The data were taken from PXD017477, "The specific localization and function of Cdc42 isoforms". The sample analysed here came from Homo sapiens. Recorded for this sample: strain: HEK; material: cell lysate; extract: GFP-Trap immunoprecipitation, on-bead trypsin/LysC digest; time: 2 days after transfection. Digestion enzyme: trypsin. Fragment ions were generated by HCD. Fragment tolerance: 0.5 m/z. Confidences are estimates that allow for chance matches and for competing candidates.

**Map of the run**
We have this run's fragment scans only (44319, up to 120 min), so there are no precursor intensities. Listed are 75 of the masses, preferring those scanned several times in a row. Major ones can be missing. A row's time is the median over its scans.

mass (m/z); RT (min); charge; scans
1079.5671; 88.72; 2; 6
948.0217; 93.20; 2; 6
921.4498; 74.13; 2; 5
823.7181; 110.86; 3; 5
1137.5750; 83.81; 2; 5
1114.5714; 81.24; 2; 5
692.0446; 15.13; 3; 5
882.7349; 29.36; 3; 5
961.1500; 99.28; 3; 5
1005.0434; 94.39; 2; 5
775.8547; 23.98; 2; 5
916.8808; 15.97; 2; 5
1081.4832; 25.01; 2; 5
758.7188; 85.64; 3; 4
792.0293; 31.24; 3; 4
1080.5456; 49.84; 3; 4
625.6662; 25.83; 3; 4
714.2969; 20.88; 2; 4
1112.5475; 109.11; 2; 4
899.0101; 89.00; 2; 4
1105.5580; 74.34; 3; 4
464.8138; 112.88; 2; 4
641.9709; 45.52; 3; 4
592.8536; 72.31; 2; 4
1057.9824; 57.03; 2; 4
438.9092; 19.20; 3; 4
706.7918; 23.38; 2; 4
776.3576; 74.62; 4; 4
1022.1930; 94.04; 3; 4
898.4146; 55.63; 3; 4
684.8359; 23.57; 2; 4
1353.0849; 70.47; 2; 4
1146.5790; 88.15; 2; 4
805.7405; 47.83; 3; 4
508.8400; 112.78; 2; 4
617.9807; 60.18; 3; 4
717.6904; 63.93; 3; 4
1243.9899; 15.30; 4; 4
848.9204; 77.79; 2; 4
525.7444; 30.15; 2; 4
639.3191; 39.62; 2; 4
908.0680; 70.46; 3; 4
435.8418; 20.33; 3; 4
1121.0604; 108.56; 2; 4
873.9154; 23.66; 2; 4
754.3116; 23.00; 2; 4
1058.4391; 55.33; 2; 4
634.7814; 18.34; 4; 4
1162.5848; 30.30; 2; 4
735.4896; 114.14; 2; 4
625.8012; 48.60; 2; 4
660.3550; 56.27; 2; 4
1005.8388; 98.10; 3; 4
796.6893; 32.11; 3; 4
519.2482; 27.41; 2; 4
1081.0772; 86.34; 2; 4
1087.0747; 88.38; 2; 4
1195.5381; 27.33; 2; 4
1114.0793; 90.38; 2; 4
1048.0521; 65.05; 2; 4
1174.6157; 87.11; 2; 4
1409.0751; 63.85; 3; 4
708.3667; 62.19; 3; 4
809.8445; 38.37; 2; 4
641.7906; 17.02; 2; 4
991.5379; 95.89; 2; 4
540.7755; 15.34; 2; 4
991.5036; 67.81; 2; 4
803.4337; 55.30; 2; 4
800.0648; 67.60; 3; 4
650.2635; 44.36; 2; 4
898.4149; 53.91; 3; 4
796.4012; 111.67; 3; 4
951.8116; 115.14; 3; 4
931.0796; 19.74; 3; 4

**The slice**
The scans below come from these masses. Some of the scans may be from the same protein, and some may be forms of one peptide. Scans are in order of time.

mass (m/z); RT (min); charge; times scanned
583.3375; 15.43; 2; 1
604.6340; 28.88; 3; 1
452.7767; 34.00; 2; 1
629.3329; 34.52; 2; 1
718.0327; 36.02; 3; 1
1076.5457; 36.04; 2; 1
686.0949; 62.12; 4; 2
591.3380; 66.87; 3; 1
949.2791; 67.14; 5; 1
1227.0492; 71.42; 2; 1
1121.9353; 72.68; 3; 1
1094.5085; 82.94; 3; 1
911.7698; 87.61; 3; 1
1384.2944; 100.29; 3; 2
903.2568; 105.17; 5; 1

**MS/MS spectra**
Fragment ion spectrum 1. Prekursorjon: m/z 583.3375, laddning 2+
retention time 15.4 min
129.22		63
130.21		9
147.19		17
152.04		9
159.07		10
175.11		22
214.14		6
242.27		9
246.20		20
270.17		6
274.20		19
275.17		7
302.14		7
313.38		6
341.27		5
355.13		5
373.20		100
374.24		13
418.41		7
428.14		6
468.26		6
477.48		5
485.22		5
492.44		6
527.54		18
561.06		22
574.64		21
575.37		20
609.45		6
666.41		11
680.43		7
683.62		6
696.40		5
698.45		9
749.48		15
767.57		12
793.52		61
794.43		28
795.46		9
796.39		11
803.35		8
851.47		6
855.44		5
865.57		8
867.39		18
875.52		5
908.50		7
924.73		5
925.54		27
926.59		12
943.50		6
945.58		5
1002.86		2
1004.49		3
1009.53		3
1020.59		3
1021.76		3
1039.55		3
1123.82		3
Candidate peptides: no peptide assigned

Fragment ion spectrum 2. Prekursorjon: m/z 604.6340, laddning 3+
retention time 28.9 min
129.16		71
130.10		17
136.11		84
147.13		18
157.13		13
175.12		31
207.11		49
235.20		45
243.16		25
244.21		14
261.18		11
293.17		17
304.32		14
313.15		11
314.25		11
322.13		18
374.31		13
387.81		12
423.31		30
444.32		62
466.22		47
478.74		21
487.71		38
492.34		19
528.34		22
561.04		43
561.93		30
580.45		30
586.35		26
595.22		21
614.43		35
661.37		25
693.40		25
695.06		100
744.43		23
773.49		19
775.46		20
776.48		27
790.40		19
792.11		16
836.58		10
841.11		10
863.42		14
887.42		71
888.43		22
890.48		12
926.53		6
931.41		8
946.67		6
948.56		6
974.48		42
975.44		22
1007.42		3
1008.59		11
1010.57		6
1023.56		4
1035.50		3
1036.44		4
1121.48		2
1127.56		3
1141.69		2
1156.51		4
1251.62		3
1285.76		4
Candidate peptides:
1. EEDIYWECVLRLNK via the M+2 peak | 80%
2. another sequence or form | 20%
Source protein: Alsin (ALS2, Q96Q42), if the peptide is right
Explained peaks: y_1 (147.13), y_2 (261.18), y_3 (374.31), y_5++ (322.13), y_7++ (423.31), y_8 (974.48), y_8++ (487.71), y_9+++ (387.81), y_12++ (776.48), y_13++ (841.11), y_13+++ (561.04), b_6 (836.58), b_12++ (775.46), y_1-H2O (129.16), y_2-H2O (243.16), y_8-H2O++ (478.74), Y immonium (136.11), y_8 M+1 (975.44)

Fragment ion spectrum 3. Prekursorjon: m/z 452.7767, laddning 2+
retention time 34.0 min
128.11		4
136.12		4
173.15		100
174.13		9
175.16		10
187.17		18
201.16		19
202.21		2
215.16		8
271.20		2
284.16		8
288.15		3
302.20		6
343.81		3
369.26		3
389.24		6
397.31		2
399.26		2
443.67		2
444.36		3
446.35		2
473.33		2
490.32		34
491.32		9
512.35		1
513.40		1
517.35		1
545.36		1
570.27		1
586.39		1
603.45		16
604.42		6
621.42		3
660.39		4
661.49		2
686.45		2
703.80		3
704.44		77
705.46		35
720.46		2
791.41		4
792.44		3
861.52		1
Candidate peptides:
1. LSTSGAIKK | 99%
Source protein: Centrosomal protein of 164 kDa (CEP164, Q9UPV0)
Explained peaks: y_6 (603.45), y_7 (704.44), y_8 (791.41), b_2 (201.16), b_3 (302.20), b_4 (389.24), b_5 (446.35), b_6 (517.35), y_7-H2O (686.45), b_3-H2O (284.16), a_2 (173.15), y_6 M+1 (604.42), y_7 M+1 (705.46), y_8 M+1 (792.44)

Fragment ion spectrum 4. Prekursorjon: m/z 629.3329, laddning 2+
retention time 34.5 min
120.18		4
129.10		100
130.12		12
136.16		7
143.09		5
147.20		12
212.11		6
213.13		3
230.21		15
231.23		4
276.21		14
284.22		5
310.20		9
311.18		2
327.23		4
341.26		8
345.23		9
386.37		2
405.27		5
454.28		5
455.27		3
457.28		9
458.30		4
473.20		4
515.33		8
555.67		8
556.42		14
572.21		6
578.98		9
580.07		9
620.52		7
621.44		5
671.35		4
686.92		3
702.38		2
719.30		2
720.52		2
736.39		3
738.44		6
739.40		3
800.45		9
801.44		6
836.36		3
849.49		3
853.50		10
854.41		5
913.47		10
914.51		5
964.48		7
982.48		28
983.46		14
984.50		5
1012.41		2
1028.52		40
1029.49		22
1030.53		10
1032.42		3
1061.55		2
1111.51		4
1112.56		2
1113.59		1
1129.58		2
Candidate peptides:
1. TQRAFSKYEK | 99%
Source protein: Tubulin delta chain (TUBD1, Q9UJT1)
Explained peaks: y_1 (147.20), y_2 (276.21), y_8 (1028.52), y_9++ (578.98), b_2 (230.21), b_3 (386.37), b_4 (457.28), b_8 (982.48), b_9 (1111.51), b_9++ (556.42), y_1-H2O (129.10), b_2-H2O (212.11), b_8-H2O (964.48), p-H2O++ (620.52), F immonium (120.18), Y immonium (136.16), b_8 M+1 (983.46), y_8 M+1 (1029.49), b_9 M+1 (1112.56)

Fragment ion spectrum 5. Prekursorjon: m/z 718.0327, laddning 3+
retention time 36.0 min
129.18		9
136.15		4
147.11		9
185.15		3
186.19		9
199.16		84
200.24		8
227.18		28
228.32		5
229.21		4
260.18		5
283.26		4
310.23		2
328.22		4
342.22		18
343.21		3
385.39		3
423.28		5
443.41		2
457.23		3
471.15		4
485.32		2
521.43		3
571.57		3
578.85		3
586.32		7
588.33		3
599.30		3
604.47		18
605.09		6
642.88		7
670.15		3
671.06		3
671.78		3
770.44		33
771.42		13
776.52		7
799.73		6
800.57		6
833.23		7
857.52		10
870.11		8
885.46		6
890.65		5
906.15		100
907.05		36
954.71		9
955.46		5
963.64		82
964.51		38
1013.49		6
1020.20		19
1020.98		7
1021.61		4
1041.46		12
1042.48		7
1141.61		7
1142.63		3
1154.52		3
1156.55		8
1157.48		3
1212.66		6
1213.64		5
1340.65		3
Candidate peptides:
1. IIDPDEEKAKQDPSYYLK | 99%
Source protein: RING-type E3 ubiquitin-protein ligase PPIL2 (PPIL2, Q13356)
Explained peaks: y_1 (147.11), y_2 (260.18), y_3 (423.28), y_4 (586.32), y_6 (770.44), y_7 (885.46), y_7++ (443.41), y_8 (1013.49), y_9 (1141.61), y_10 (1212.66), y_11 (1340.65), y_14++ (857.52), y_15++ (906.15), y_15+++ (604.47), y_16++ (963.64), y_17++ (1020.20), b_2 (227.18), b_3 (342.22), y_1-H2O (129.18), y_16-H2O++ (954.71), a_2 (199.16), Y immonium (136.15), y_6 M+1 (771.42), y_9 M+1 (1142.63), y_10 M+1 (1213.64)

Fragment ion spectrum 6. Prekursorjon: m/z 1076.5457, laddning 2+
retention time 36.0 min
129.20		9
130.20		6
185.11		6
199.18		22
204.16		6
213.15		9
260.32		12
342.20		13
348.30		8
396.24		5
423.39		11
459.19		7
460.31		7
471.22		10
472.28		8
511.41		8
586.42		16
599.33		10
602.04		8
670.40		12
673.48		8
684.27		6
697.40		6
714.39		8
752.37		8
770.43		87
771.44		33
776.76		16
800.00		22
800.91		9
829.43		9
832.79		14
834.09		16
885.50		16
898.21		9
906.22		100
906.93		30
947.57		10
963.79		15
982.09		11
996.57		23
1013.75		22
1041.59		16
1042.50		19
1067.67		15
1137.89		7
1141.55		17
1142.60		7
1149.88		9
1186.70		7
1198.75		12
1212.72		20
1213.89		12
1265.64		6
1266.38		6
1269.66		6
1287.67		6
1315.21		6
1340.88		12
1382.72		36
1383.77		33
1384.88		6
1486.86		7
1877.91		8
The same neutral mass as scan 5, at another charge and at about the same time. Shared peaks include that scan's y_6, y_7, y_8, y_9, y_10, y_11, y_15++ and y_16++.
Candidate peptides:
1. IIDPDEEKAKQDPSYYLK | 99%
Source protein: RING-type E3 ubiquitin-protein ligase PPIL2 (PPIL2, Q13356)
Explained peaks: y_2 (260.32), y_3 (423.39), y_4 (586.42), y_5 (673.48), y_6 (770.43), y_7 (885.50), y_8 (1013.75), y_9 (1141.55), y_10 (1212.72), y_11 (1340.88), y_13++ (800.00), y_15++ (906.22), y_16++ (963.79), b_3 (342.20), b_12 (1382.72), y_1-H2O (129.20), y_6-H2O (752.37), y_8-NH3 (996.57), a_2 (199.18), p-H2O++ (1067.67), y_6 M+1 (771.44), y_9 M+1 (1142.60), y_10 M+1 (1213.89), b_12 M+1 (1383.77)

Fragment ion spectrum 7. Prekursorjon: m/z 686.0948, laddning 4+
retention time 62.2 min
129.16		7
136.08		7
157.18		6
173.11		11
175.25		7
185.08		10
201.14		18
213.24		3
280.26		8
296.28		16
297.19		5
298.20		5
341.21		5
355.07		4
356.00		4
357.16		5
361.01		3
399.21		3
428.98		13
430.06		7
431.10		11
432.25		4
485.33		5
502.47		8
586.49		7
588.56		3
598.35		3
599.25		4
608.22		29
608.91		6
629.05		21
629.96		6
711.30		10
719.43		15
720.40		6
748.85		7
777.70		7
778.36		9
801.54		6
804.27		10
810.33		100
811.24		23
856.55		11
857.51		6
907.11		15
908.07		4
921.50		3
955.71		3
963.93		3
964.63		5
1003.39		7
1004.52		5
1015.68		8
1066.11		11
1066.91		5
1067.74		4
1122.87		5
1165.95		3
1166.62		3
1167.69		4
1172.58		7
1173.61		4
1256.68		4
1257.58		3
Candidate peptides:
1. LSIPSLTCNPDKTDGPVFHSNTLER | 90%
Source protein: Angiomotin (AMOT, Q4VCS5)
Explained peaks: y_1 (175.25), y_6 (719.43), y_7 (856.55), y_7++ (428.98), y_8++ (502.47), y_11 (1256.68), y_11++ (629.05), y_16++ (907.11), y_17++ (963.93), y_18++ (1015.68), y_19++ (1066.11), y_19+++ (711.30), y_20++ (1122.87), y_22+++ (810.33), b_2 (201.14), y_1-H2O (157.18), y_22-H2O+++ (804.27), b_3-H2O (296.28), a_2 (173.11), y_6 M+1 (720.40), y_7 M+1 (857.51), y_11 M+1 (1257.58)

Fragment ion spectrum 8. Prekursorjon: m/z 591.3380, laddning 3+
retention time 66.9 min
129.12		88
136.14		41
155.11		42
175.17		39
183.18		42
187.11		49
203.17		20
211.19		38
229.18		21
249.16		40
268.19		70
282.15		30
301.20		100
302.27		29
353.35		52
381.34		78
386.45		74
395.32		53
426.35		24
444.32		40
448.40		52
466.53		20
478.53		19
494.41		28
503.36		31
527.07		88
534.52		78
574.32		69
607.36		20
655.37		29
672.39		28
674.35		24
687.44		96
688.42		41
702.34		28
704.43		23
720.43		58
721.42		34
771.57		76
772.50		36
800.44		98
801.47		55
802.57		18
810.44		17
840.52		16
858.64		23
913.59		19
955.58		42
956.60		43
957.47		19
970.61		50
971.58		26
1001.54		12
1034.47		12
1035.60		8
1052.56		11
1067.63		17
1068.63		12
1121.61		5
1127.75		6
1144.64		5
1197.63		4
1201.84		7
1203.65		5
Candidate peptides:
1. LYKDSLPPSPLLFPGK | 99%
Source protein: NHL repeat-containing protein 2 (NHLRC2, Q8NBF2)
Explained peaks: y_3 (301.20), y_4 (448.40), y_6 (674.35), y_7 (771.57), y_7++ (386.45), y_8 (858.64), y_9 (955.58), y_9++ (478.53), y_10 (1052.56), y_10++ (527.07), b_3++ (203.17), b_5 (607.36), b_6 (720.43), b_9 (1001.54), y_1-H2O (129.12), y_8-H2O (840.52), b_6-H2O (702.34), b_7-NH3 (800.44), a_2 (249.16), Y immonium (136.14), b_6 M+1 (721.42), y_7 M+1 (772.50), b_7-NH3 M+1 (801.47)

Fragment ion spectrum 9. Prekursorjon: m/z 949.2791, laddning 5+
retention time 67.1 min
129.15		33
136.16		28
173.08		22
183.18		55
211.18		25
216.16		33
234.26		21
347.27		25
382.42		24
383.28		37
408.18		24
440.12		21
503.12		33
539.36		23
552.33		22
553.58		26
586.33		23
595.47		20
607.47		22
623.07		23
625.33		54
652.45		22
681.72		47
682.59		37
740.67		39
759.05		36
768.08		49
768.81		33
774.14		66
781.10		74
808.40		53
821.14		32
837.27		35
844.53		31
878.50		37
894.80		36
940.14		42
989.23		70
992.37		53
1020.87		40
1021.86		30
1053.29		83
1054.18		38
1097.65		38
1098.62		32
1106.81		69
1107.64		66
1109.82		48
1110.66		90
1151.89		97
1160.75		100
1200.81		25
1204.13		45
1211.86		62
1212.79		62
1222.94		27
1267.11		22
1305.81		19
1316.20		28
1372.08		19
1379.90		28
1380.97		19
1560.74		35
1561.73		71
Candidate peptides: unassigned

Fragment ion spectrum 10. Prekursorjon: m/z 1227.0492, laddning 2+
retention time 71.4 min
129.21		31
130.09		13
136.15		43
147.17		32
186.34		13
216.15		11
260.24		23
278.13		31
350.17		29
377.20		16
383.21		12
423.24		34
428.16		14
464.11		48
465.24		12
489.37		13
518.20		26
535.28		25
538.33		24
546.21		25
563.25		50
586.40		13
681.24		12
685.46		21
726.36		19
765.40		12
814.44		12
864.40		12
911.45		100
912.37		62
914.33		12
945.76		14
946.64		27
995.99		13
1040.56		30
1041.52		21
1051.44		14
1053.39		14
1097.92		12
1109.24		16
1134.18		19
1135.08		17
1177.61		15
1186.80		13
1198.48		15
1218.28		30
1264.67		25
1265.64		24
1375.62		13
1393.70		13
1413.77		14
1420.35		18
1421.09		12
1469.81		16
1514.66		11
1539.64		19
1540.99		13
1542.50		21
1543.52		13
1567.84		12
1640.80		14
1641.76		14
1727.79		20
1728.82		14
Candidate peptides:
1. GEYNVYSTFQSHEPEFDYLK | 99%
Source protein: Serine/threonine-protein phosphatase 2A 55 kDa regulatory subunit B alpha isoform (PPP2R2A, P63151) (or a close relative)
Explained peaks: y_1 (147.17), y_2 (260.24), y_3 (423.24), y_4 (538.33), y_5 (685.46), y_6 (814.44), y_7 (911.45), y_8 (1040.56), y_9 (1177.61), y_10 (1264.67), y_12 (1539.64), y_13 (1640.80), y_14 (1727.79), y_14++ (864.40), y_18++ (1134.18), y_19++ (1198.48), b_3 (350.17), b_4 (464.11), b_5 (563.25), b_6 (726.36), b_8 (914.33), b_12 (1413.77), y_1-H2O (129.21), y_11-NH3 (1375.62), b_5-NH3 (546.21), a_5 (535.28), a_13 (1514.66), p-H2O++ (1218.28), Y immonium (136.15), b_4 M+1 (465.24), y_7 M+1 (912.37), y_8 M+1 (1041.52), y_10 M+1 (1265.64), y_13 M+1 (1641.76), y_14 M+1 (1728.82)

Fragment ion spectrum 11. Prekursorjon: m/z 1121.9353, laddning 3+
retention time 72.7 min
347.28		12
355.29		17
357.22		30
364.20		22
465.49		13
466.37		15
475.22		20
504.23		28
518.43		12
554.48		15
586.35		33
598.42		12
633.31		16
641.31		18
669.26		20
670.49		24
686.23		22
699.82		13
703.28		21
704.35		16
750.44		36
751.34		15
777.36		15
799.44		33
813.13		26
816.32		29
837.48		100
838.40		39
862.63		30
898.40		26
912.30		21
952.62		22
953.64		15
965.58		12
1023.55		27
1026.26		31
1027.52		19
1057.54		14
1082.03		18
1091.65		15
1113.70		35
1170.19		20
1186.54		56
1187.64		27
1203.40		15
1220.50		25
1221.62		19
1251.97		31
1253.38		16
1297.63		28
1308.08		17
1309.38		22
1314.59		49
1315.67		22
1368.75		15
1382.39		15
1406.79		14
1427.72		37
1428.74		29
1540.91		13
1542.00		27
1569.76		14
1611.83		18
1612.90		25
Candidate peptides:
1. ILHTAWHPKENIIAVATTNNLYIFQDKVN | 90%
Source protein: Serine/threonine-protein phosphatase 2A 55 kDa regulatory subunit B alpha isoform (PPP2R2A, P63151)
Explained peaks: y_4 (475.22), y_6 (750.44), y_8 (1026.26), y_13 (1569.76), y_22++ (1253.38), b_3 (364.20), b_13++ (777.36), b_14++ (813.13), b_15++ (862.63), b_16++ (898.40), b_23++ (1308.08), y_5-NH3 (586.35), y_6 M+1 (751.34)

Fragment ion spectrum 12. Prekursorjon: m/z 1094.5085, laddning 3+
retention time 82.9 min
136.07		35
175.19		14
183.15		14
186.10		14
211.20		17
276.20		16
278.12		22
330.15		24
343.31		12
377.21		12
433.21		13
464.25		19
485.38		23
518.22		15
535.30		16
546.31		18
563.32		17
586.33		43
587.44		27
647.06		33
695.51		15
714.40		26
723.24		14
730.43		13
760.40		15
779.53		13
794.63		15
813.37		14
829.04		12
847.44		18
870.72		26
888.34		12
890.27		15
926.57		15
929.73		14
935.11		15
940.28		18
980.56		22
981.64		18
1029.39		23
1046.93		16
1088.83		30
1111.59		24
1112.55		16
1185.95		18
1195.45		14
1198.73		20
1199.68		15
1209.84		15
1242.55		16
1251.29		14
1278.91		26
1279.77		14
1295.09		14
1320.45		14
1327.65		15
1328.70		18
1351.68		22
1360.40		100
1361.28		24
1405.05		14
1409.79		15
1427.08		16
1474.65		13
Against scan 10, this peptide measures about 828.42 Da heavier. The peaks in common include that scan's b_4 and b_5. Moved by the same mass, divided by the ion's charge: scan 10's y_14++ to 1278.91 (y_21++ here).
Candidate peptides:
1. GEYNVYSTFQSHEPEFDYLKSLEIEEK | 99%
Source protein: Serine/threonine-protein phosphatase 2A 55 kDa regulatory subunit B alpha isoform (PPP2R2A, P63151) (or a close relative)
Explained peaks: y_2 (276.20), y_4 (518.22), y_5 (647.06), y_6 (760.40), y_7 (847.44), y_14++ (870.72), y_15++ (935.11), y_17++ (1046.93), y_21++ (1278.91), y_22++ (1360.40), y_23++ (1409.79), y_23+++ (940.28), b_4 (464.25), b_5 (563.32), b_7 (813.37), b_5-NH3 (546.31), a_5 (535.30), Y immonium (136.07)

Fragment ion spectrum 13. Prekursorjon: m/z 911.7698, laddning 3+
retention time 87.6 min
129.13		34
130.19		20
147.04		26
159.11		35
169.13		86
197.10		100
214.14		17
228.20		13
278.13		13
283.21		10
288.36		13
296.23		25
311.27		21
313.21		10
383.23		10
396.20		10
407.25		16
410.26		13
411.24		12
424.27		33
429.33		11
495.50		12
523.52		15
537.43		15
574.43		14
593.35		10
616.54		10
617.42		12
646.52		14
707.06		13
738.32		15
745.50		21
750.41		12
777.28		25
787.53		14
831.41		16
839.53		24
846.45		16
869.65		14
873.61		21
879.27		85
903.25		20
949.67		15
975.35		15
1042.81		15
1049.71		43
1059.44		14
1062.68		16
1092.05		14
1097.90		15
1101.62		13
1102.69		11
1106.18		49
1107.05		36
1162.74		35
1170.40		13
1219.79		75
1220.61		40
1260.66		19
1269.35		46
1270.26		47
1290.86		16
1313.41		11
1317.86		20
Candidate peptides:
1. VPVNLLNSPD[-18.0106]CDVKTDDSVVPCFM[+15.9949]K | 20%
2. VPVNLLNS[-18.0106]PDCDVKTDDSVVPCFM[+15.9949]K | 10%
3. another sequence or form | 70%
Localization is not certain.
Source protein: Dual specificity protein kinase TTK (TTK, P33981), if the peptide is right
Explained peaks, taking the likeliest candidate: y_1 (147.04), y_7 (839.53), y_19++ (1049.71), y_20++ (1106.18), y_21++ (1162.74), y_22++ (1219.79), y_23++ (1269.35), y_24++ (1317.86), b_2 (197.10), b_3 (296.23), b_4 (410.26), b_5 (523.52), b_7 (750.41), y_1-H2O (129.13), b_3-H2O (278.13), b_12-H2O++ (616.54), a_2 (169.13)

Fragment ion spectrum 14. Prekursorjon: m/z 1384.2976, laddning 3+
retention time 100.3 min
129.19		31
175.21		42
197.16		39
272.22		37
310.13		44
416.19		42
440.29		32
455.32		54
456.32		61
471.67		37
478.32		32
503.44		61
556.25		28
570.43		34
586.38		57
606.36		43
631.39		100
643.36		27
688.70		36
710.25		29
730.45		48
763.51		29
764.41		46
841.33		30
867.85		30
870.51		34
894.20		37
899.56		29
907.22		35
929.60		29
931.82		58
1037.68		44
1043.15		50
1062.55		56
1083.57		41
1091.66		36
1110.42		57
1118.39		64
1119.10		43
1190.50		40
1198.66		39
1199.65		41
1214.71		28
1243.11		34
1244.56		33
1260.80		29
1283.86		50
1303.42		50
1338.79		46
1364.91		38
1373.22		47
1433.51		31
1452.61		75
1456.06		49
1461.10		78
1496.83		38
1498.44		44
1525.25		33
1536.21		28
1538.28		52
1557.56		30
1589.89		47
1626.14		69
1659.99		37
Candidate peptides:
1. LDGKLDQEGDDVQTAAEEVLADGDTLDFEDDTVQSSGPR | 90%
Source protein: Leucine-rich repeat flightless-interacting protein 1 (LRRFIP1, Q32MZ4)
Explained peaks: y_1 (175.21), y_2 (272.22), y_4 (416.19), y_5 (503.44), y_6 (631.39), y_7 (730.45), y_11 (1190.50), y_13 (1452.61), y_21++ (1119.10), y_24++ (1283.86), y_27++ (1433.51), b_8 (899.56), b_12++ (643.36), b_24++ (1243.11), y_9-NH3 (929.60)

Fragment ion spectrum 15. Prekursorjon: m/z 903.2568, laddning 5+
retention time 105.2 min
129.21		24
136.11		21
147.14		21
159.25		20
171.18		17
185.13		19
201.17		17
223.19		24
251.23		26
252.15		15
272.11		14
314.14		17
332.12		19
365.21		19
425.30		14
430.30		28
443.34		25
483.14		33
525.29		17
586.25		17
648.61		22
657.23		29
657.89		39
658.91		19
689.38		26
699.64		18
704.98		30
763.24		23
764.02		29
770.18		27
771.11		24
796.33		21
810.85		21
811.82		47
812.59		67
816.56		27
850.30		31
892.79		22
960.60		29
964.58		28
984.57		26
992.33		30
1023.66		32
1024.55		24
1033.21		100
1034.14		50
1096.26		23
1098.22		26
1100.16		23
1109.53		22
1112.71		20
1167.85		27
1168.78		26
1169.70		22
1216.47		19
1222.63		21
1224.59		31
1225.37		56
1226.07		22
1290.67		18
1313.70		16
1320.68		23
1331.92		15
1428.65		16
Candidate peptides:
1. HILRPYLAFDSILCEALQHNLPPFTPPPHTEDSVYPMPR | 90%
Source protein: Nuclear cap-binding protein subunit 1 (NCBP1, Q09161)
Explained peaks: y_2 (272.11), y_7++ (425.30), y_12 (1428.65), y_14++ (811.82), y_17++ (984.57), y_18++ (1033.21), b_2 (251.23), b_21++ (1224.59), a_2 (223.19), b_8++ or y_8++ (483.14), y_8 or b_8 (964.58), b_11 or y_11-H2O (1313.70), y_35+++ or y_11 (1331.92), Y immonium (136.11)

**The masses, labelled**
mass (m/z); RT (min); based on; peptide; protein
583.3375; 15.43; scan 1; unassigned; -
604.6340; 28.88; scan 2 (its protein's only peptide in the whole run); EEDIYWECVLRLNK via the M+2 peak (uncertain); ALS2, if the peptide is right (rests on one peptide)
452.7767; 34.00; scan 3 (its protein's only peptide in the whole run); LSTSGAIKK; CEP164 (rests on one peptide)
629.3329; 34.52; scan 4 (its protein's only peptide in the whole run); TQRAFSKYEK; TUBD1 (rests on one peptide)
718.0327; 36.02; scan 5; IIDPDEEKAKQDPSYYLK; PPIL2
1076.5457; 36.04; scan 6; IIDPDEEKAKQDPSYYLK; PPIL2
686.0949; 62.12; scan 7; LSIPSLTCNPDKTDGPVFHSNTLER; AMOT
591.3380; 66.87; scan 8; LYKDSLPPSPLLFPGK; NHLRC2
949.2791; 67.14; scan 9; unassigned; -
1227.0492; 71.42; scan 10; GEYNVYSTFQSHEPEFDYLK; PPP2R2A (or a close relative)
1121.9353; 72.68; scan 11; ILHTAWHPKENIIAVATTNNLYIFQDKVN; PPP2R2A
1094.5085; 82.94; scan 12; GEYNVYSTFQSHEPEFDYLKSLEIEEK; PPP2R2A (or a close relative)
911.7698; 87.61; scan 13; VPVNLLNSPD[-18.0106]CDVKTDDSVVPCFM[+15.9949]K (only a guess); TTK, if the peptide is right
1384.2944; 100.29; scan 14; LDGKLDQEGDDVQTAAEEVLADGDTLDFEDDTVQSSGPR; LRRFIP1
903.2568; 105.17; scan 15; HILRPYLAFDSILCEALQHNLPPFTPPPHTEDSVYPMPR; NCBP1

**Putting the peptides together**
- Scans 10, 11 and 12: 3 peptides of Serine/threonine-protein phosphatase 2A 55 kDa regulatory subunit B alpha isoform (PPP2R2A, P63151). These scans cover residues 69-95 and 419-447 of its 447 residues. 2 of the peptides could also come from a close relative.